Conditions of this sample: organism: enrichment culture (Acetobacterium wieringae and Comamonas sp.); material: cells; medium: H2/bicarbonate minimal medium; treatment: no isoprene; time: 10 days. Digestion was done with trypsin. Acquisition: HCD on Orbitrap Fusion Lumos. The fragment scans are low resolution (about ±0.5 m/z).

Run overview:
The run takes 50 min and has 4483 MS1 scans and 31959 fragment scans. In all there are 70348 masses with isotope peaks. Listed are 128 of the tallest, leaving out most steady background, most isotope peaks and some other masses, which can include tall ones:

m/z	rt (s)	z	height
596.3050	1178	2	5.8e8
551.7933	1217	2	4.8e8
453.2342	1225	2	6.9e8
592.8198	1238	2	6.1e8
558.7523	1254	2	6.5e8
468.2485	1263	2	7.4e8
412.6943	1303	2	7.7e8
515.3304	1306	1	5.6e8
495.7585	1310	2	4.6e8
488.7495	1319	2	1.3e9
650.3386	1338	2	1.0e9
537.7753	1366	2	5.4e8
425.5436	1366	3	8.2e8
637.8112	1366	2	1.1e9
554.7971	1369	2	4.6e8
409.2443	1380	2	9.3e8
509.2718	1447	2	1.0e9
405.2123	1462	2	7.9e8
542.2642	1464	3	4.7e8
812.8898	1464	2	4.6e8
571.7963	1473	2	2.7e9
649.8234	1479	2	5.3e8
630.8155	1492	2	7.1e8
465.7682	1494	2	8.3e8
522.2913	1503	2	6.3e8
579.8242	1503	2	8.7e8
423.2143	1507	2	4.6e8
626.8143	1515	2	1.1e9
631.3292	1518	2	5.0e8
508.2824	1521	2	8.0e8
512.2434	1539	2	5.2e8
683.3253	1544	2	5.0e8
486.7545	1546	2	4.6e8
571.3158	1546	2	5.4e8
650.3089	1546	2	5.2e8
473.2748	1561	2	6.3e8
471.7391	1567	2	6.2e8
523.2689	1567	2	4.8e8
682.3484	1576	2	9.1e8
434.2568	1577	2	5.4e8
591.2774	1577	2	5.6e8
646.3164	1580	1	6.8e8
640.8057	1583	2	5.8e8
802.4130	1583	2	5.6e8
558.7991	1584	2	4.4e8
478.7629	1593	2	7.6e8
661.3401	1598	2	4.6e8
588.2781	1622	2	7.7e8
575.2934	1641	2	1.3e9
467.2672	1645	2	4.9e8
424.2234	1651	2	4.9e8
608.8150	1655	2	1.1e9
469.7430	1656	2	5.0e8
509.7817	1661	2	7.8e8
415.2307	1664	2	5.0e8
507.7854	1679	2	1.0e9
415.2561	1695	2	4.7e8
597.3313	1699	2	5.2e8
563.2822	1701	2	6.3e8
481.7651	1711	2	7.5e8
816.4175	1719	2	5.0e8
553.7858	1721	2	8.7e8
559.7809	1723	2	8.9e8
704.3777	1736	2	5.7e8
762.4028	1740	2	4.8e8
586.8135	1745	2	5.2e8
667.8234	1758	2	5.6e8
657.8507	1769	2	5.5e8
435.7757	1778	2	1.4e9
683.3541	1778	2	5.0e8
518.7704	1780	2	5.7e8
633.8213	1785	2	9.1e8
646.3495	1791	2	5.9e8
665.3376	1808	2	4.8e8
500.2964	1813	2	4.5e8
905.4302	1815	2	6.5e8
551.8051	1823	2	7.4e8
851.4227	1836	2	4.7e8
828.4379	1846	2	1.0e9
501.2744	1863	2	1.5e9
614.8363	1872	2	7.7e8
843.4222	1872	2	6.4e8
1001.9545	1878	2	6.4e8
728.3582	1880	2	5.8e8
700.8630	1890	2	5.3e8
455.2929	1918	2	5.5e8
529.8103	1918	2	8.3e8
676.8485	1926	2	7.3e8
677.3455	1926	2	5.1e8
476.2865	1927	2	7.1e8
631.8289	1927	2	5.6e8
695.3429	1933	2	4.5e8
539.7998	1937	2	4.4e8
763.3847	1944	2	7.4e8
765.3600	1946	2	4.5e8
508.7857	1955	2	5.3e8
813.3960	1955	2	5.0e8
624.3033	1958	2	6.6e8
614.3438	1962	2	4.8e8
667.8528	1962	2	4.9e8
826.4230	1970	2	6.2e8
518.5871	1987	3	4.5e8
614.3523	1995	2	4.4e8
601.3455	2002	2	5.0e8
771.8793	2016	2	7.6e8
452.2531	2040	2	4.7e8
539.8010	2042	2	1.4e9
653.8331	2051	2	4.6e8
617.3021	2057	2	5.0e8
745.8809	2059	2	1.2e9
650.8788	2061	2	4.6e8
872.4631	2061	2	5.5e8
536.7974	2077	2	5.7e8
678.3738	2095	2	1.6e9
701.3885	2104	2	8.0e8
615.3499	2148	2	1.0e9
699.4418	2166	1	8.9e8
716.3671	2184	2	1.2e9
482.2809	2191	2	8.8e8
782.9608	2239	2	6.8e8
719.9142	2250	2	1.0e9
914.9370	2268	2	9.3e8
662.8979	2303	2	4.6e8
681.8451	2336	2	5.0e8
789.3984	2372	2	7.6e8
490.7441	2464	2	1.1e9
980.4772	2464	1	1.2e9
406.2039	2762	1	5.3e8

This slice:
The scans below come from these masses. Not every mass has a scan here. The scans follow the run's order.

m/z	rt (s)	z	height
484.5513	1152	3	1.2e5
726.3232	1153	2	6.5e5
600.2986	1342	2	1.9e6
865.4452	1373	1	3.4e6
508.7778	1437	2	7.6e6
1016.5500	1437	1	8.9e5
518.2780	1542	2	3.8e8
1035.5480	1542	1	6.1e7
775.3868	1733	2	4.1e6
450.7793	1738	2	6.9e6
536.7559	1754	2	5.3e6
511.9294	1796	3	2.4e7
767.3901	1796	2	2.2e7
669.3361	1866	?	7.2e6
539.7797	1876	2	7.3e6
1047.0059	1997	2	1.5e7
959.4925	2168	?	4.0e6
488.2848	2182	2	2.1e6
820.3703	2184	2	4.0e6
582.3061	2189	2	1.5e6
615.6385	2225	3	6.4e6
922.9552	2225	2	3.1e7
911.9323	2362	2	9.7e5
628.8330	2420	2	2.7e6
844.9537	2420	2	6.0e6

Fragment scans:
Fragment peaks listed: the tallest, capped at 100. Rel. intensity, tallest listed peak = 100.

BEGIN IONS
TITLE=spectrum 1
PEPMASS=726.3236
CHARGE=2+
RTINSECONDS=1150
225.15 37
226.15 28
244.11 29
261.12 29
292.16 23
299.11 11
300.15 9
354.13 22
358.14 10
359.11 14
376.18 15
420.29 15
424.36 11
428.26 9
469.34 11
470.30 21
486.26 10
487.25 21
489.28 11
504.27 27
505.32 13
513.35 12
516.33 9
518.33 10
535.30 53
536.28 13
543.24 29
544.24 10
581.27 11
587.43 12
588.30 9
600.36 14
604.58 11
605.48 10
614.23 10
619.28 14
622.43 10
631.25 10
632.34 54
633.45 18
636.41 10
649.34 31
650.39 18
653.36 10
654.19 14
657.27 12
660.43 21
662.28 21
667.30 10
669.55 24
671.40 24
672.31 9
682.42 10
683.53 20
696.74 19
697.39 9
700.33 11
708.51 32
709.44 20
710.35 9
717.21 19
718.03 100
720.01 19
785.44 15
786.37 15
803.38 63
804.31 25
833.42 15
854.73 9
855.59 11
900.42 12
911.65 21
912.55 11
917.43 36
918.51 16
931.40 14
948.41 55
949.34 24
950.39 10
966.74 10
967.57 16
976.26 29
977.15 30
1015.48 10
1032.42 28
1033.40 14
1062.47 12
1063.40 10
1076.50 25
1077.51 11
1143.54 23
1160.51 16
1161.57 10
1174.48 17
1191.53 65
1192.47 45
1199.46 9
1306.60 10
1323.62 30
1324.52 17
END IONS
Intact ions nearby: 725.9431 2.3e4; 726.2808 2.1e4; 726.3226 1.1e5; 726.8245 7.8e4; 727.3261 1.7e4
Assignments: y2 +KN at 261.12, y3 +D at 376.18, y4 +Q at 504.27, y5 +D at 619.28, y7 +PS at 803.38, y8 +N at 917.43, y9 +D at 1032.42, y10 +Q at 1160.51, y11 +Y at 1323.62, y11^2 at 662.28, b2 +KY at 292.16, b3 +Q at 420.29, b4 +D at 535.30, b5 +N at 649.34, b7 +PS at 833.42, b8 +D at 948.41, b9 +Q at 1076.50, b10 +D at 1191.53, y2-NH3 at 244.11, y4-H2O at 486.26, y4-NH3 at 487.25, y7-NH3 at 786.37, y8-NH3 at 900.42, b4-NH3 at 518.33, b5-H2O at 631.25, b5-NH3 at 632.34, b8-NH3 at 931.40, b10-NH3 at 1174.48, b4 M+1 at 536.28, b5-NH3 M+1 at 633.45, y7 M+1 at 804.31, y8 M+1 at 918.51, b8 M+1 at 949.34, y9 M+1 at 1033.40, b9 M+1 at 1077.51, y10 M+1 at 1161.57, b10 M+1 at 1192.47, y11 M+1 at 1324.52
Candidate peptides:
* KYQDNPSDQDKN (0.99)

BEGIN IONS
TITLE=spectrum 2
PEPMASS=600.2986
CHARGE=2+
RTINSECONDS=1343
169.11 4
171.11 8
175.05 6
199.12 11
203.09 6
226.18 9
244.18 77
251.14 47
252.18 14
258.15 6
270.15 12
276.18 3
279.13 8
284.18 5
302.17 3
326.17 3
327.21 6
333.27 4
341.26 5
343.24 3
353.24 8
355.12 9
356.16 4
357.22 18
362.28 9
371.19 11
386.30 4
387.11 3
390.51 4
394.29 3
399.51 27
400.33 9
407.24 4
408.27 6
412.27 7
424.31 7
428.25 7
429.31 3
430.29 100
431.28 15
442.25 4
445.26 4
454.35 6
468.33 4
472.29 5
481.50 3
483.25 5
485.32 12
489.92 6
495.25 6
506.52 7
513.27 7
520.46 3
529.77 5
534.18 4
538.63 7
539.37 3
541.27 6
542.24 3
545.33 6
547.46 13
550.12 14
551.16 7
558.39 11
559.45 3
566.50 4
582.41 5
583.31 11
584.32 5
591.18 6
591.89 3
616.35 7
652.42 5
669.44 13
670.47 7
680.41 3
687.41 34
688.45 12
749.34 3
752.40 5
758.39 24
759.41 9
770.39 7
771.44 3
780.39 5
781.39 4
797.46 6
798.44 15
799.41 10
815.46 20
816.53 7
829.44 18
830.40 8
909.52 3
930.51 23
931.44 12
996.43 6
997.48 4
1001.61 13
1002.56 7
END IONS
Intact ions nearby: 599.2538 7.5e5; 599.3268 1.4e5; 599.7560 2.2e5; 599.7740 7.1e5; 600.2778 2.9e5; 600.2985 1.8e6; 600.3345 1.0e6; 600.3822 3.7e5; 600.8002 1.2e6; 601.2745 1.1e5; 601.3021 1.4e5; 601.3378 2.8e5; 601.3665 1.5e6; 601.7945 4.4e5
Assignments: y2 +EK at 276.18, y3 +G at 333.27, y4 +P at 430.29, y5 +D at 545.33, y6 +A at 616.35, y7 +A at 687.41, y8 +A at 758.39, y9 +A at 829.44, y10 +T at 930.51, y11 +A at 1001.61, b2 +TP at 199.12, b3 +A at 270.15, b4 +T at 371.19, b5 +A at 442.25, b6 +A at 513.27, b9 +AAD at 770.39, y2-H2O at 258.15, y4-H2O at 412.27, y7-H2O at 669.44, b4-H2O at 353.24, b5-H2O at 424.31, b6-H2O at 495.25, b9-H2O at 752.40, a2 at 171.11, a4 at 343.24, a6 at 485.32, y4 M+1 at 431.28, y7-H2O M+1 at 670.47, y7 M+1 at 688.45, y8 M+1 at 759.41, b9 M+1 at 771.44, y9 M+1 at 830.40, y10 M+1 at 931.44, y11 M+1 at 1002.56
Candidate peptides:
* TPATAAAADPGEK (0.99)

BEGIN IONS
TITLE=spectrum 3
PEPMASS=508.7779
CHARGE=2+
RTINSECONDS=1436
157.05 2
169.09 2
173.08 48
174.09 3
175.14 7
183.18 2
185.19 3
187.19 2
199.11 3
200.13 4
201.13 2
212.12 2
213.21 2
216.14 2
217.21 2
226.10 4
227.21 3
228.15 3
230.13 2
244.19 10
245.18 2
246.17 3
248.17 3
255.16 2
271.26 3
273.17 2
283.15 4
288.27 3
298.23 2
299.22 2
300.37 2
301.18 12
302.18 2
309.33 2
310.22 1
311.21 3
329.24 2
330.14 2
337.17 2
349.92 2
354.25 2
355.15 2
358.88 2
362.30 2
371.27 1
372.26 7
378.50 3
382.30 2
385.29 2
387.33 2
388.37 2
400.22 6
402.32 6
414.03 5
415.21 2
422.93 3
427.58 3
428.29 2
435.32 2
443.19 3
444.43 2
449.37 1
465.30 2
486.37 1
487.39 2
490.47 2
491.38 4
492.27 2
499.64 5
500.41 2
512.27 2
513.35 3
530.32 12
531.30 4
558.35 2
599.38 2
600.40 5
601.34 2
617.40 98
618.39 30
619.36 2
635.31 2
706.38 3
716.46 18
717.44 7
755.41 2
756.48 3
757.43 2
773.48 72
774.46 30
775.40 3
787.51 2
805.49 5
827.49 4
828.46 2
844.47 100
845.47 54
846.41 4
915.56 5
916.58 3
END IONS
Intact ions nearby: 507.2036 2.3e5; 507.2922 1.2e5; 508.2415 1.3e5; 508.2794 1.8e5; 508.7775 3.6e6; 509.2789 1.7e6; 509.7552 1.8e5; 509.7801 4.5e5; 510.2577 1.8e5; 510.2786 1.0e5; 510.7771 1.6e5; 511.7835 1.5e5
Assignments: y1 +R at 175.14, y2 +L at 288.27, y3 +N at 402.32, y4 +Q at 530.32, y5 +S at 617.40, y6 +V at 716.46, y7 +G at 773.48, y8 +A at 844.47, y9 +A at 915.56, b2 +TA at 173.08, b3 +A at 244.19, b4 +G at 301.18, b5 +V at 400.22, b6 +S at 487.39, y2-NH3 at 271.26, y4-NH3 at 513.35, y5-H2O at 599.38, y7-H2O at 755.41, y7-NH3 at 756.48, y8-NH3 at 827.49, b3-H2O at 226.10, b4-H2O at 283.15, b5-H2O at 382.30, a3 at 216.14, a5 at 372.26, y4 M+1 at 531.30, y5 M+1 at 618.39, y6 M+1 at 717.44, y7-NH3 M+1 at 757.43, y7 M+1 at 774.46, y8-NH3 M+1 at 828.46, y8 M+1 at 845.47, y9 M+1 at 916.58
Candidate peptides:
* TAAGVSQNLR (0.99)

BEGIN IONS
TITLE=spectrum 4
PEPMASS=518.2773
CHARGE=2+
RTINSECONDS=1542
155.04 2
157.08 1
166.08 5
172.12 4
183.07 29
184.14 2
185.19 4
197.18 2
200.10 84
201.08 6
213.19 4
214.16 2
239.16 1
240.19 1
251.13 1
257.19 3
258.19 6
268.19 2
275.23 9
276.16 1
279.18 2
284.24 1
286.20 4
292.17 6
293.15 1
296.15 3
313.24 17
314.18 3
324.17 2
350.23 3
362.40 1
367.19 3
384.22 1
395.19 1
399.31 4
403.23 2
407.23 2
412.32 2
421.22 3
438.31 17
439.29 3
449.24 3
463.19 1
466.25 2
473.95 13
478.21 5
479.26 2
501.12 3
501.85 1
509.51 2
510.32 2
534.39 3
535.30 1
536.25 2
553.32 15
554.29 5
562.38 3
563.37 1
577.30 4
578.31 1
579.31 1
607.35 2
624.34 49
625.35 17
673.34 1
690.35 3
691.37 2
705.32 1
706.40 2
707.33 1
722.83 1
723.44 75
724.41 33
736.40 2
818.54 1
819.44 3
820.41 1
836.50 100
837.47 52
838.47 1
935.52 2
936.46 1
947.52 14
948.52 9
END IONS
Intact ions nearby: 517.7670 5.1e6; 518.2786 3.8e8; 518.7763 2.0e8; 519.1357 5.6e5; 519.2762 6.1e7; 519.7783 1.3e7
Assignments: y2 +QK at 275.23, y3 +Y at 438.31, y4 +D at 553.32, y5 +A at 624.34, y6 +V at 723.44, y7 +I at 836.50, b2 +AQ at 200.10, b3 +I at 313.24, b4 +V at 412.32, y2-H2O at 257.19, y2-NH3 at 258.19, y3-NH3 at 421.22, y5-NH3 at 607.35, y6-NH3 at 706.40, y7-NH3 at 819.44, y8-NH3 at 947.52, y8-H2O^2 at 473.95, b2-NH3 at 183.07, b3-NH3 at 296.15, a2 at 172.12, y3 M+1 at 439.29, y4 M+1 at 554.29, y5 M+1 at 625.35, y6-NH3 M+1 at 707.33, y6 M+1 at 724.41, y7-NH3 M+1 at 820.41, y7 M+1 at 837.47, y8-NH3 M+1 at 948.52
Candidate peptides:
* AQIVADYQK (0.99)

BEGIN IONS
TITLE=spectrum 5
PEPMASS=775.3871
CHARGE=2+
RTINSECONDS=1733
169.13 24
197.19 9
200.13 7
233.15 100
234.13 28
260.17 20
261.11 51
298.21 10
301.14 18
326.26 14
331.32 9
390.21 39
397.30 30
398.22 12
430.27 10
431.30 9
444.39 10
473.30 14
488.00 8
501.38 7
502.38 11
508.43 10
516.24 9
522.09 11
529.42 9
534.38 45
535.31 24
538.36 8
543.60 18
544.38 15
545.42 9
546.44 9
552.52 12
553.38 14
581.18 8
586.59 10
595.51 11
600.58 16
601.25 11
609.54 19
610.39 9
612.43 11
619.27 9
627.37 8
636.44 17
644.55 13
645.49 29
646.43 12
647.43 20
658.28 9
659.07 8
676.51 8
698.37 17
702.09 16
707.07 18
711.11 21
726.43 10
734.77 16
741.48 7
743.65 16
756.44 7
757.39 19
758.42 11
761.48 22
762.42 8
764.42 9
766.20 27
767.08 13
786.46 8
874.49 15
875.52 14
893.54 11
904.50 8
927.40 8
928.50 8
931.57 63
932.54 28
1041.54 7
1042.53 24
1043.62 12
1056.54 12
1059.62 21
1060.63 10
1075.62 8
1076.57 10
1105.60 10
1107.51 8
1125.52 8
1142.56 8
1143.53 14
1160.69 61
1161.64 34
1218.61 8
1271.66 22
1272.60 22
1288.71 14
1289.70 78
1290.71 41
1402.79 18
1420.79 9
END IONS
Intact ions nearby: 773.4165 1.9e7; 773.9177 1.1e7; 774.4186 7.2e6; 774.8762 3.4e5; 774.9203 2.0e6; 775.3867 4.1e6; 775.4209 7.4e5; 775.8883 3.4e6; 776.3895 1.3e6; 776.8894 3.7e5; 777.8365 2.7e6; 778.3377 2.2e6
Assignments: y3 +YSK at 397.30, y4 +H at 534.38, y5 +I at 647.43, y6 +N at 761.48, y7 +L at 874.49, y8 +G at 931.57, y9 +Q at 1059.62, y10 +T at 1160.69, y10^2 at 581.18, y11 +E at 1289.70, y11^2 at 645.49, y12 +I at 1402.79, y12^2 at 702.09, b2 +M[+15.9949]I at 261.11, b3 +E at 390.21, b5 +TQ at 619.27, b6 +G at 676.51, y9-H2O at 1041.54, y10-H2O at 1142.56, y11-H2O at 1271.66, b4-H2O at 473.30, b5-H2O at 601.25, b6-H2O at 658.28, a2 at 233.15, a11 at 1288.71, y3 M+1 at 398.22, y6 M+1 at 762.42, y8 M+1 at 932.54, y9 M+1 at 1060.63, y10 M+1 at 1161.64, y11 M+1 at 1290.71
Candidate peptides:
* M[+15.9949]IETQGLNIHYSK (0.99)

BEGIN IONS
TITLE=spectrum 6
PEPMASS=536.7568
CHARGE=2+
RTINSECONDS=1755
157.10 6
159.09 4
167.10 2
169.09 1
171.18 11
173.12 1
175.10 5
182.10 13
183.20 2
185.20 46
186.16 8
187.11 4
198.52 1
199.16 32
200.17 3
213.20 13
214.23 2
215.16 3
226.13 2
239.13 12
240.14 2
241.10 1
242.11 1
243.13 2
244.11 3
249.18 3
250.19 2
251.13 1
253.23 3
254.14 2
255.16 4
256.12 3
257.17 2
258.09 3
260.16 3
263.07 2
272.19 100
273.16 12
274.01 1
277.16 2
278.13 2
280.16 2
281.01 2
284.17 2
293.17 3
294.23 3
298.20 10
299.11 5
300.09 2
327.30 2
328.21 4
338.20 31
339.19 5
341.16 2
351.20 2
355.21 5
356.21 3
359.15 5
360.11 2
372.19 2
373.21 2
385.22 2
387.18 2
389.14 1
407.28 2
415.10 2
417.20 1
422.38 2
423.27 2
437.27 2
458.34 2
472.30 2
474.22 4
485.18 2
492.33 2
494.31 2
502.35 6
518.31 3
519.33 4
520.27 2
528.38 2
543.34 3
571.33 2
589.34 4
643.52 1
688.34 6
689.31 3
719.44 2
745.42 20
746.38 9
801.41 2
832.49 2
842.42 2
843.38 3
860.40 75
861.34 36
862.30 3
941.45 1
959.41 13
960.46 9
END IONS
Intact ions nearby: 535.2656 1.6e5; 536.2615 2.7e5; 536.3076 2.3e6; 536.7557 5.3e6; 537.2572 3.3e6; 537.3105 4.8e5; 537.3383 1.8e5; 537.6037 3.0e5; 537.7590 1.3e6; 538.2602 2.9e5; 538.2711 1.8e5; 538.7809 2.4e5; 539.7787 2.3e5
Assignments: y1 +R at 175.10, y2 +P at 272.19, y3 +D at 387.18, y4 +D at 502.35, y5 +W at 688.34, y6 +G at 745.42, y6^2 at 373.21, y7 +D at 860.40, y8 +V at 959.41, b2 +IV at 213.20, b3 +D at 328.21, b5 +GW at 571.33, b7 +DD at 801.41, y1-H2O at 157.10, y2-NH3 at 255.16, y7-H2O at 842.42, y7-NH3 at 843.38, a2 at 185.20, a5 at 543.34, W immonium at 159.09, y5 M+1 at 689.31, y6 M+1 at 746.38, y7 M+1 at 861.34, y8 M+1 at 960.46
Candidate peptides:
* IVDGWDDPR (0.99)

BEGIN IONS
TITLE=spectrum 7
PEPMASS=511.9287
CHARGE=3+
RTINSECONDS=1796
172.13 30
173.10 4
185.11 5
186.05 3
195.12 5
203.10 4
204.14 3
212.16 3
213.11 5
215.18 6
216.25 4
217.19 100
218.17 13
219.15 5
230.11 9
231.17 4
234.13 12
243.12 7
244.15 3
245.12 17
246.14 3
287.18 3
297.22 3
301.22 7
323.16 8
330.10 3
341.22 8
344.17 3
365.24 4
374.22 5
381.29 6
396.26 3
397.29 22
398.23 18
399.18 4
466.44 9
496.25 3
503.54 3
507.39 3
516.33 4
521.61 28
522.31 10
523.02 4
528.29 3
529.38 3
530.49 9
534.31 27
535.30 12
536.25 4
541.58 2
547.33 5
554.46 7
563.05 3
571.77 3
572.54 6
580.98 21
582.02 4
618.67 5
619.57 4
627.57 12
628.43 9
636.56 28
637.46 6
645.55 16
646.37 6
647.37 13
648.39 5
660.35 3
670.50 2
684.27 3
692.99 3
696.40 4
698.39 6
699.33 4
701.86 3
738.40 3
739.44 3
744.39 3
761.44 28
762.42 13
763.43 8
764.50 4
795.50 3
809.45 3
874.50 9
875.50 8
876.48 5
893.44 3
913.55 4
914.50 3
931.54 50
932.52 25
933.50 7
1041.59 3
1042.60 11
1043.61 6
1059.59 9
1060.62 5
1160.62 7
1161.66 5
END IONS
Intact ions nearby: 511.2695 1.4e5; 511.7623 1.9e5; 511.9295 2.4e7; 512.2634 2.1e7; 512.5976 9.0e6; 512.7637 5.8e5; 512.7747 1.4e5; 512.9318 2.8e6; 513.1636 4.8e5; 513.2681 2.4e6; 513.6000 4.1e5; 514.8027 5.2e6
Compared with scan 5, the neutral mass is about 16.00 Da lighter. Shared peaks include that scan's y6, y7, y8, y9, y10, y10^2, y11^2 and y12^2. Shifted by that mass: that scan's b2 to 245.12, b3 to 374.22, b6 to 660.35.
Assignments: y2 +SK at 234.13, y3 +Y at 397.29, y4 +H at 534.31, y5 +I at 647.37, y6 +N at 761.44, y7 +L at 874.50, y8 +G at 931.54, y8^2 at 466.44, y9 +Q at 1059.59, y9^2 at 530.49, y10 +T at 1160.62, y10^2 at 580.98, y11^2 +E at 645.55, y12^2 +I at 701.86, b2 +MI at 245.12, b3 +E at 374.22, b6 +TQG at 660.35, y4-H2O at 516.33, y9-NH3 at 1042.60, y11-H2O^2 at 636.56, a2 at 217.19, y4 M+1 at 535.30, y5 M+1 at 648.39, y6 M+1 at 762.42, y8 M+1 at 932.52, y9-NH3 M+1 at 1043.61, y9 M+1 at 1060.62, y10 M+1 at 1161.66
Candidate peptides:
* MIETQGLNIHYSK (0.99)

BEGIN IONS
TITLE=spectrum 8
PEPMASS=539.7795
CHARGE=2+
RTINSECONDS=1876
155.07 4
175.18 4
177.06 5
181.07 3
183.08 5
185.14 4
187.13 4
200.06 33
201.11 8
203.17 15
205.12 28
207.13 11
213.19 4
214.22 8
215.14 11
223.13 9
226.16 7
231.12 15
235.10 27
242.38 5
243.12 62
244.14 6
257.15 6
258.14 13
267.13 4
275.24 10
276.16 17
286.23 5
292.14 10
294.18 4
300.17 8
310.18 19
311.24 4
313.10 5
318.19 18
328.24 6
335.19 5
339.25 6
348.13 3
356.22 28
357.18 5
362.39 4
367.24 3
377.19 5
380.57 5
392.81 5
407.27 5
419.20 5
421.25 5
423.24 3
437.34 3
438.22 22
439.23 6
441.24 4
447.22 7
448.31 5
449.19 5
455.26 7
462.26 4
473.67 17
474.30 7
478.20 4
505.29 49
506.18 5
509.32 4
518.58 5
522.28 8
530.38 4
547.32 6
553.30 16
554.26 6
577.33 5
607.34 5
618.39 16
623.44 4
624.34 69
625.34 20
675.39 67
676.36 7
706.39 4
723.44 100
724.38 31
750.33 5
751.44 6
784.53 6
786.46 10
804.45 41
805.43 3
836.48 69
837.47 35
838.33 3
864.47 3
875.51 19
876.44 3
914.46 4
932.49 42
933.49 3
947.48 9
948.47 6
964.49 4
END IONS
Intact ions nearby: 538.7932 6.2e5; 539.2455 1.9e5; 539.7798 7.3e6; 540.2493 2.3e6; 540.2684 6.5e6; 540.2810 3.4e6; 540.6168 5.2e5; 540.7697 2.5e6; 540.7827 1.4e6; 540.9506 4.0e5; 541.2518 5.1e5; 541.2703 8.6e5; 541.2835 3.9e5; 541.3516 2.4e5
Compared with scan 4, this peptide measures about 43.00 Da heavier. Recurring here: scan 4's y2, y3, y4, y5, y6 and y7. Moved by the same mass: that scan's b2 to 243.12, b3 to 356.22, b4 to 455.26.
Assignments: y2 +QK at 275.24, y3 +Y at 438.22, y4 +D at 553.30, y5 +A at 624.34, y6 +V at 723.44, y7 +I at 836.48, y8 +Q at 964.49, b2 +[+43.0058]-AQ at 243.12, b3 +I at 356.22, b4 +V at 455.26, b7 +ADY at 804.45, b8 +Q at 932.49, y2-H2O at 257.15, y2-NH3 at 258.14, y3-NH3 at 421.25, y5-NH3 at 607.34, y6-NH3 at 706.39, y8-NH3 at 947.48, b2-NH3 at 226.16, b3-NH3 at 339.25, b4-H2O at 437.34, b5-NH3 at 509.32, b6-H2O at 623.44, b7-H2O at 786.46, b8-H2O at 914.46, a2 at 215.14, a3 at 328.24, b3 M+1 at 357.18, y3 M+1 at 439.23, y4 M+1 at 554.26, y5 M+1 at 625.34, y6 M+1 at 724.38, b7 M+1 at 805.43, y7 M+1 at 837.47, b8 M+1 at 933.49, y8-NH3 M+1 at 948.47
Candidate peptides:
* [+43.0058]-AQIVADYQK (0.80)

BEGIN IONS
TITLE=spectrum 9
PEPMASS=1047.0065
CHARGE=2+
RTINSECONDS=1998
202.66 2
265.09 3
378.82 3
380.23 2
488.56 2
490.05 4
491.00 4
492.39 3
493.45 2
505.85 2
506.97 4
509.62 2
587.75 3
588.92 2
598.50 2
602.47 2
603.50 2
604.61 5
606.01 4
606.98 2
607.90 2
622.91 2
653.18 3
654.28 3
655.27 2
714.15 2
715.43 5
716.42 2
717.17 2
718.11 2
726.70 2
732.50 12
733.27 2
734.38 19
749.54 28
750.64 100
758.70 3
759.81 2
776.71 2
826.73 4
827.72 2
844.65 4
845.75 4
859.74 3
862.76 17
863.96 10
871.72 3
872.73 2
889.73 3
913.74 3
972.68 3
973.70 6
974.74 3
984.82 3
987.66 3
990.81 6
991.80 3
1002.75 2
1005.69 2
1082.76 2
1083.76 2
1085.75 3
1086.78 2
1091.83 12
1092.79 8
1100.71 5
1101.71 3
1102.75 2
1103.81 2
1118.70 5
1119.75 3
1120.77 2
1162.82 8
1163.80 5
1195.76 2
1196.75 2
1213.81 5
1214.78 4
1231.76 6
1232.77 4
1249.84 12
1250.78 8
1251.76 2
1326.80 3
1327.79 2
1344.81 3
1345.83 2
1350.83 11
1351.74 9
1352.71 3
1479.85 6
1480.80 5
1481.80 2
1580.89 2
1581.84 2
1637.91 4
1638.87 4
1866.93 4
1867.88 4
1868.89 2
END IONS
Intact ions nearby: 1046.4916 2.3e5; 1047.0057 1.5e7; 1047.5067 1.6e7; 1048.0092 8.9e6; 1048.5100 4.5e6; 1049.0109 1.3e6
Assignments: y6 at 749.54, y7 +I at 862.76, y9 +TQ at 1091.83, y10 +A at 1162.82, y11 +S at 1249.84, y12 +T at 1350.83, y13 +E at 1479.85, y15 +GT at 1637.91, b11 at 1002.75, b14 +TQI at 1344.81, y6-NH3 at 732.50, y8-H2O at 972.68, y8-NH3 at 973.70, b9-H2O at 826.73, b10-H2O at 913.74, b11-H2O at 984.82, b12-H2O at 1085.75, b13-H2O at 1213.81, b14-H2O at 1326.80, b9-H2O M+1 at 827.72, y7 M+1 at 863.96, b12-H2O M+1 at 1086.78, y9 M+1 at 1092.79, y10 M+1 at 1163.80, y11 M+1 at 1250.78, b14 M+1 at 1345.83, y12 M+1 at 1351.74, y13 M+1 at 1480.80, y15 M+1 at 1638.87
Candidate peptides:
* ILGGDGTETSATQIPFEDNK (0.99)

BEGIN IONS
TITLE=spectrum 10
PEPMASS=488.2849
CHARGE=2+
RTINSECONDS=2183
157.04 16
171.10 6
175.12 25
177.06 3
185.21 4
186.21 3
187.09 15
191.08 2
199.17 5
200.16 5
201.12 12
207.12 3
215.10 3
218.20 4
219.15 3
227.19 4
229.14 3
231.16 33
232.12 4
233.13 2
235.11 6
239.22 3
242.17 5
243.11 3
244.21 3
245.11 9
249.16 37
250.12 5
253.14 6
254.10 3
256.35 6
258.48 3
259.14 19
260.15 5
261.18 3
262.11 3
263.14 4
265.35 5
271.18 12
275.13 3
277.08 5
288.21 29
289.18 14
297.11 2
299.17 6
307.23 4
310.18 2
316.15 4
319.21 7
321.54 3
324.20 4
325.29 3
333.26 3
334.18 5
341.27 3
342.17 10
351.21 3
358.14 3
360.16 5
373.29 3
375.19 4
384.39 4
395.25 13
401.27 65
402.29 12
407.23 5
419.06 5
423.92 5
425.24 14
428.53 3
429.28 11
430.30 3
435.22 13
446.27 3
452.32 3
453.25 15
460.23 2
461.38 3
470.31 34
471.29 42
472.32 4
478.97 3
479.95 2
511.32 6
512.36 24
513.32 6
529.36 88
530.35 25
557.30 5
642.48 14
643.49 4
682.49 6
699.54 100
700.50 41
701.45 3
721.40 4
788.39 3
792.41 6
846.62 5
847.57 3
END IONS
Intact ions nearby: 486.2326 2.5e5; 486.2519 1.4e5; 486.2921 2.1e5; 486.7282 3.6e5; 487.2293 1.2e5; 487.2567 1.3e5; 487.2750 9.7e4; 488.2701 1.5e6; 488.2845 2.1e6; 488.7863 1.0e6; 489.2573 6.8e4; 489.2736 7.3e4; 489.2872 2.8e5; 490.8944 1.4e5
Assignments: y1 +R at 175.12, y2 +I at 288.21, y3 +I at 401.27, y4 +Q at 529.36, y5 +L at 642.48, y6 +G at 699.54, y7 +F at 846.62, b2 +EF at 277.08, b3 +G at 334.18, y1-H2O at 157.04, y2-NH3 at 271.18, y4-NH3 at 512.36, b2-H2O at 259.14, b3-H2O at 316.15, b4-H2O at 429.28, b5-H2O at 557.30, a2 at 249.16, y3 M+1 at 402.29, b4-H2O M+1 at 430.30, y4-NH3 M+1 at 513.32, y4 M+1 at 530.35, y5 M+1 at 643.49, y6 M+1 at 700.50, y7 M+1 at 847.57
Candidate peptides:
* EFGLQIIR (0.98)

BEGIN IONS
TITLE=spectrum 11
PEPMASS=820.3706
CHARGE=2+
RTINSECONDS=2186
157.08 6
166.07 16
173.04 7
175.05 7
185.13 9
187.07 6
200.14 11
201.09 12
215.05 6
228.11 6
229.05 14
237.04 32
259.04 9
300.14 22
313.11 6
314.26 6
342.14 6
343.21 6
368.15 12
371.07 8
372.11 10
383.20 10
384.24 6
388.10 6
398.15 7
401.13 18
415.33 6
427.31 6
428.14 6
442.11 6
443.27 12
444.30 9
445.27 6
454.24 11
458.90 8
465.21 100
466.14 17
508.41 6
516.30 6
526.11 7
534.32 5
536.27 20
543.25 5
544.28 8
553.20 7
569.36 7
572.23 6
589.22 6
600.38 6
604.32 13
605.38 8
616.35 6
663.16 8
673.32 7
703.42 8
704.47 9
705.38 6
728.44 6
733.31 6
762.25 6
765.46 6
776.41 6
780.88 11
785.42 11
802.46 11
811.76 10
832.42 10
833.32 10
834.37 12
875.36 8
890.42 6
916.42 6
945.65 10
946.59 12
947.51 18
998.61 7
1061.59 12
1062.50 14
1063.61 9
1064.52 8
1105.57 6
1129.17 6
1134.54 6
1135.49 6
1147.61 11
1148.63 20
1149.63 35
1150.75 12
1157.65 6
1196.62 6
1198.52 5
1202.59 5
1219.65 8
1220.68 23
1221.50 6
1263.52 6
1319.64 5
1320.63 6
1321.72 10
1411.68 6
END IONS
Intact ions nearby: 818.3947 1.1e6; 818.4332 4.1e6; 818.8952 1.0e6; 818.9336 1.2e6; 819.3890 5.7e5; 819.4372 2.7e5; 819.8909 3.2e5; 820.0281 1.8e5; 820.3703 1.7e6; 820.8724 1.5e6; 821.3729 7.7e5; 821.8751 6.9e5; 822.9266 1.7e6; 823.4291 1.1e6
Assignments: y1 +M[+15.9949] at 166.07, y2 +A at 237.04, y3 +M at 368.15, y4 +P at 465.21, y5 +A at 536.27, y8 +SAA at 765.46, b2 +AL at 185.13, b3 +E at 314.26, b4 +E at 443.27, b5 +E at 572.23, b7 +FG at 776.41, b8 +V at 875.36, y6-H2O at 589.22, b12-H2O at 1157.65, a2 at 157.08, a4 at 415.33, a5 at 544.28, a12 at 1147.61, y4 M+1 at 466.14
Candidate peptides:
* ALEEEFGVSAAAPMAM[+15.9949] (0.99)

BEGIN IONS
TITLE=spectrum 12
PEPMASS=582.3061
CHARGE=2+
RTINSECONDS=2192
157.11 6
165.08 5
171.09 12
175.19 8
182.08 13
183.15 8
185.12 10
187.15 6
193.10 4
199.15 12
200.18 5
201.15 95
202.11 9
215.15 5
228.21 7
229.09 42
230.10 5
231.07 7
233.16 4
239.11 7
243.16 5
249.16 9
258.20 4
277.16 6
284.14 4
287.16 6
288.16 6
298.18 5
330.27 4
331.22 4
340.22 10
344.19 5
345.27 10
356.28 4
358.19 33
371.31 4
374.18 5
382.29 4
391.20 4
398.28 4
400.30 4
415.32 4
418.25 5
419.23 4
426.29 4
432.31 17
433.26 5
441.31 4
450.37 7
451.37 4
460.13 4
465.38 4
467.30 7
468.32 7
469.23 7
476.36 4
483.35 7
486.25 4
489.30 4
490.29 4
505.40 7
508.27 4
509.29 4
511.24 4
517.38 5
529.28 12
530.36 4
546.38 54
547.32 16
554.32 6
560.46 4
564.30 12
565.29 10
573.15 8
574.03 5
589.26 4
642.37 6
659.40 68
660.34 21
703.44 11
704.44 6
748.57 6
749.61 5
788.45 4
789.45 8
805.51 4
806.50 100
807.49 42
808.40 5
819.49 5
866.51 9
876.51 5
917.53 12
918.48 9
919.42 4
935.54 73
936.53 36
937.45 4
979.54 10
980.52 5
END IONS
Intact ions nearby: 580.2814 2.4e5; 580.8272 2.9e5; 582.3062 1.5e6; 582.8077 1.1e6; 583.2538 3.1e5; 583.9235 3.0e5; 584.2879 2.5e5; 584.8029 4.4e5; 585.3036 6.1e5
Assignments: y1 +R at 175.19, y3 +GI at 345.27, y4 +S at 432.31, y5 +N at 546.38, y6 +L at 659.40, y7 +F at 806.50, y8 +E at 935.54, b2 +DL at 229.09, b3 +E at 358.19, b7 at 819.49, b8 +G at 876.51, y1-H2O at 157.11, y5-NH3 at 529.28, y6-NH3 at 642.37, y7-H2O at 788.45, y7-NH3 at 789.45, y8-H2O at 917.53, b3-H2O at 340.22, a2 at 201.15, y4 M+1 at 433.26, y5-NH3 M+1 at 530.36, y5 M+1 at 547.32, y6 M+1 at 660.34, y7 M+1 at 807.49, y8 M+1 at 936.53
Candidate peptides:
* DLEFLNSGIR (0.99)

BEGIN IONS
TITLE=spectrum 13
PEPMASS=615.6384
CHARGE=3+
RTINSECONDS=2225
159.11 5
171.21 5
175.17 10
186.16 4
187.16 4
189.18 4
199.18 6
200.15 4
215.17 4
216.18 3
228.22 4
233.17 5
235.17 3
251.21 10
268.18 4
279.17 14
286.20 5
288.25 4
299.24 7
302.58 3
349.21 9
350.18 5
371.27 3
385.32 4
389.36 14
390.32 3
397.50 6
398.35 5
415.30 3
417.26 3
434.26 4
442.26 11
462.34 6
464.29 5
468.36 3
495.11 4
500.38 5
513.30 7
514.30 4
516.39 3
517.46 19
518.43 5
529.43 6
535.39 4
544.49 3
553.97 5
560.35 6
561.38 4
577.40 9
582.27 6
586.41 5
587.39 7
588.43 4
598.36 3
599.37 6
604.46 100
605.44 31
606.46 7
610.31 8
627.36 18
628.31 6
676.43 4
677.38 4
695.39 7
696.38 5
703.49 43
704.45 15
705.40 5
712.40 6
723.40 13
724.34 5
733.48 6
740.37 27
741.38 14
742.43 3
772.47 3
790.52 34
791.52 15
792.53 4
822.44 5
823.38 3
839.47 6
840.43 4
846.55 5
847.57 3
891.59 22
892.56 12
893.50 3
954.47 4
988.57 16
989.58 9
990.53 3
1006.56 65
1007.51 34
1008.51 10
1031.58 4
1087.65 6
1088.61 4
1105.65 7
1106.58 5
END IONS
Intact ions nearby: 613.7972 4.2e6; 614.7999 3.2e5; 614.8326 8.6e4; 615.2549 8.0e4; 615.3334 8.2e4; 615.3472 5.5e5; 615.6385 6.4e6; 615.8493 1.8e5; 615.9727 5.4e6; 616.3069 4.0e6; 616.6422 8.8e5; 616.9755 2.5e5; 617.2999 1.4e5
Assignments: y1 +R at 175.17, y2 +L at 288.25, y3 +T at 389.36, y4 +Q at 517.46, y5 +S at 604.46, y6 +V at 703.49, y7 +S at 790.52, y8 +T at 891.59, y9 +D at 1006.56, y10 +V at 1105.65, b2 +YD at 279.17, b3 +Y at 442.26, b4 +A at 513.30, b5 +N at 627.36, b6 +L at 740.37, b7 +V at 839.47, b8 +D at 954.47, y4-NH3 at 500.38, y5-H2O at 586.41, y5-NH3 at 587.39, y7-H2O at 772.47, y9-H2O at 988.57, b6-NH3 at 723.40, b7-NH3 at 822.44, a2 at 251.21, b5-NH3 or y11^2 at 610.31, y3 M+1 at 390.32, y4 M+1 at 518.43, y5 M+1 at 605.44, b5 M+1 at 628.31, y6 M+1 at 704.45, b6-NH3 M+1 at 724.34, b6 M+1 at 741.38, y7 M+1 at 791.52, b7-NH3 M+1 at 823.38, b7 M+1 at 840.43, y8 M+1 at 892.56, y9-H2O M+1 at 989.58, y9 M+1 at 1007.51, y10 M+1 at 1106.58
Candidate peptides:
* YDYANLVDTSVSQTLR (0.99)

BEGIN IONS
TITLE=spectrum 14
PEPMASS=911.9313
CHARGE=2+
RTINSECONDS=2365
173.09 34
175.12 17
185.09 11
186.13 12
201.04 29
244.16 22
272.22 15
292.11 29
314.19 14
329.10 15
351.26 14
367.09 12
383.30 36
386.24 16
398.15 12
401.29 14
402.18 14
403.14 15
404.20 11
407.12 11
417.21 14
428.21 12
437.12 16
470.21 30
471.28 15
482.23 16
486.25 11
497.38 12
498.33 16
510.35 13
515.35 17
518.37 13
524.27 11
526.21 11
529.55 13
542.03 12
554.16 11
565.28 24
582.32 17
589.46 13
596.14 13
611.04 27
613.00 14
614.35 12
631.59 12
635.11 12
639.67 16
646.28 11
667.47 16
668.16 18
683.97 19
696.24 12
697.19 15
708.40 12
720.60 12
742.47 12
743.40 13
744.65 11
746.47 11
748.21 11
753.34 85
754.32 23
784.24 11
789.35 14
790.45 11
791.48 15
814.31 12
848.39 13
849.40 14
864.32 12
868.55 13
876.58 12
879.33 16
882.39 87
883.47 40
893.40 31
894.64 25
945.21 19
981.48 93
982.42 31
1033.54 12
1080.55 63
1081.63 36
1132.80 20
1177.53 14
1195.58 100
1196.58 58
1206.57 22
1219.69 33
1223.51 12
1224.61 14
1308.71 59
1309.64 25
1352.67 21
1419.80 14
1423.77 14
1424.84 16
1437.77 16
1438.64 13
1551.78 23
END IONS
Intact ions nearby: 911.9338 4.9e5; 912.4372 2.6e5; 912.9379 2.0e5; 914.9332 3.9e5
Assignments: y1 +R at 175.12, y3 +FD at 437.12, y4 +Q at 565.28, y5 +M at 696.24, y6 +G at 753.34, y7 +E at 882.39, y8 +V at 981.48, y9 +V at 1080.55, y10 +D at 1195.58, y11 +L at 1308.71, y12 +E at 1437.77, y13 +N at 1551.78, y15^2 +LA at 868.55, b2 +SL at 201.04, b3 +A at 272.22, b4 +N at 386.24, b5 +E at 515.35, b7 +LD at 743.40, y10-H2O at 1177.53, b5-NH3 at 498.33, a2 at 173.09, a3 at 244.16, y6 M+1 at 754.32, y7 M+1 at 883.47, y8 M+1 at 982.42, y9 M+1 at 1081.63, y10 M+1 at 1196.58, y11 M+1 at 1309.64, y12 M+1 at 1438.64
Candidate peptides:
* SLANELDVVEGMQFDR (0.99)

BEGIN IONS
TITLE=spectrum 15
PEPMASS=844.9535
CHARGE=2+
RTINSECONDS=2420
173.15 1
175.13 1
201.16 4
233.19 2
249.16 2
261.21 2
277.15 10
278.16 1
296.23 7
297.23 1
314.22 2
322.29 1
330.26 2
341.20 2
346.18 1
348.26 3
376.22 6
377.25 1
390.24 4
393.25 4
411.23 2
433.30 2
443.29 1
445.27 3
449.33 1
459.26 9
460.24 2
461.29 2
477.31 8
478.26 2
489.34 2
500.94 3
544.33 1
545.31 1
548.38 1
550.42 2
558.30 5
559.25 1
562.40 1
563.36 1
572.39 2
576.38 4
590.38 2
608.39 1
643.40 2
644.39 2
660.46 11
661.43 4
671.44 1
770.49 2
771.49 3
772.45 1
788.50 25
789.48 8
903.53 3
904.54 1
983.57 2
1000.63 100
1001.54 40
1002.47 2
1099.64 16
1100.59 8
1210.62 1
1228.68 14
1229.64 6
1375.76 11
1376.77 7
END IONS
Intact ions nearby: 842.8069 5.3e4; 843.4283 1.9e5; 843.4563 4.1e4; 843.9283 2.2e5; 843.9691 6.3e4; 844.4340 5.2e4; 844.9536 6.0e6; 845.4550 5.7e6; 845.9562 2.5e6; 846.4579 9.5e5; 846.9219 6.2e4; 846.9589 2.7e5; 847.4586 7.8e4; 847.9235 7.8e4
Assignments: y1 +R at 175.13, y3 +AF at 393.25, y6 +PGI at 660.46, y7 +Q at 788.50, y8 +D at 903.53, y9 +P at 1000.63, y9^2 at 500.94, y10 +V at 1099.64, y11 +E at 1228.68, y12 +F at 1375.76, b2 +IS at 201.16, b5 +IFE at 590.38, y3-NH3 at 376.22, y6-NH3 at 643.40, y7-NH3 at 771.49, b3-H2O at 296.23, b5-H2O at 572.39, y3-NH3 M+1 at 377.25, y7-NH3 M+1 at 772.45, y7 M+1 at 789.48, y8 M+1 at 904.54, y9 M+1 at 1001.54, y10 M+1 at 1100.59, y11 M+1 at 1229.64, y12 M+1 at 1376.77
Candidate peptides:
* ISIFEVPDQPGIAFR (0.99)

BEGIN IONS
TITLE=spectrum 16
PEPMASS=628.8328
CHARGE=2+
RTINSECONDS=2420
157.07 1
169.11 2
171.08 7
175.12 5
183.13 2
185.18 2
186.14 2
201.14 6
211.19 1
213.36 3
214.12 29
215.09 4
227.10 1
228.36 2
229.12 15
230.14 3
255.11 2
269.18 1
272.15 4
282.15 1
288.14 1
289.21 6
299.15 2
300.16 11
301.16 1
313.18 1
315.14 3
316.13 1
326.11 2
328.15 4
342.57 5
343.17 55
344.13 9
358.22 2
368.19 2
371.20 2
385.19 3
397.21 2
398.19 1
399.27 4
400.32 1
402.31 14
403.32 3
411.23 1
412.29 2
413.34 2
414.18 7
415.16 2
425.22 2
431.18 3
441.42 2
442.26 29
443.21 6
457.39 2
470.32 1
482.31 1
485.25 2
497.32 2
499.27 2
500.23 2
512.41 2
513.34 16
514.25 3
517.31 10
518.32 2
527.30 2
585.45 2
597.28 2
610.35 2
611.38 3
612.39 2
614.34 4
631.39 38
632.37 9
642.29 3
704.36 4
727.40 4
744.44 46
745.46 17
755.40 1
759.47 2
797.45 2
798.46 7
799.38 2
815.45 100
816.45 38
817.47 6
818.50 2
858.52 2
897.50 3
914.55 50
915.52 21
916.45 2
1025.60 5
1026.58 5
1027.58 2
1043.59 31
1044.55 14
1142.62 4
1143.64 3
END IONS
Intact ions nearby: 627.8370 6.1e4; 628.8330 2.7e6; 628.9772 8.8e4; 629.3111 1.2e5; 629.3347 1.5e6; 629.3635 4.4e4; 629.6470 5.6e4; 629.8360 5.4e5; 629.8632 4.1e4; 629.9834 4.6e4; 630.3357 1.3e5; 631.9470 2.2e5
Assignments: y1 +R at 175.12, y2 +N at 289.21, y3 +L at 402.31, y4 +D at 517.31, y5 +N at 631.39, y6 +L at 744.44, y7 +A at 815.45, y8 +V at 914.55, y9 +E at 1043.59, y10 +V at 1142.62, b2 +[+43.0058]-AV at 214.12, b3 +E at 343.17, b4 +V at 442.26, b5 +A at 513.34, y2-NH3 at 272.15, y3-NH3 at 385.19, y5-NH3 at 614.34, y6-NH3 at 727.40, y7-NH3 at 798.46, y8-NH3 at 897.50, y9-H2O at 1025.60, a2 at 186.14, a3 at 315.14, a4 at 414.18, y3 M+1 at 403.32, b4 M+1 at 443.21, b5 M+1 at 514.25, y4 M+1 at 518.32, y5 M+1 at 632.37, y6 M+1 at 745.46, y7-NH3 M+1 at 799.38, y7 M+1 at 816.45, y8 M+1 at 915.52, y9 M+1 at 1044.55, y10 M+1 at 1143.64
Candidate peptides:
* [+43.0058]-AVEVALNDLNR (0.90)

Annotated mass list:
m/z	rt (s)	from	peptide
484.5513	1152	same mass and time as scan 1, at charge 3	KYQDNPSDQDKN
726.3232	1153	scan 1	KYQDNPSDQDKN
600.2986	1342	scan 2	TPATAAAADPGEK
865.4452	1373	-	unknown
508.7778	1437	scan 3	TAAGVSQNLR
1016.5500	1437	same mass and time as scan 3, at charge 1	TAAGVSQNLR
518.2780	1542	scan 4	AQIVADYQK
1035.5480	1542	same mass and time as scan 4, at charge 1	AQIVADYQK
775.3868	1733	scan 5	M[+15.9949]IETQGLNIHYSK
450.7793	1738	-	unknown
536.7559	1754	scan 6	IVDGWDDPR
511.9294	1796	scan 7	MIETQGLNIHYSK
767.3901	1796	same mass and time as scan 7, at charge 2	MIETQGLNIHYSK
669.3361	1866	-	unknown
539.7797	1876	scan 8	[+43.0058]-AQIVADYQK (uncertain)
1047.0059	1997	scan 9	ILGGDGTETSATQIPFEDNK
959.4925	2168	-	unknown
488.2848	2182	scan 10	EFGLQIIR
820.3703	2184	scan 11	ALEEEFGVSAAAPMAM[+15.9949]
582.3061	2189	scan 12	DLEFLNSGIR
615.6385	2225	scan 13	YDYANLVDTSVSQTLR
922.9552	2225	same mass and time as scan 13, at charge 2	YDYANLVDTSVSQTLR
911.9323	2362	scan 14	SLANELDVVEGMQFDR
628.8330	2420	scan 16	[+43.0058]-AVEVALNDLNR
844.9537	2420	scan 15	ISIFEVPDQPGIAFR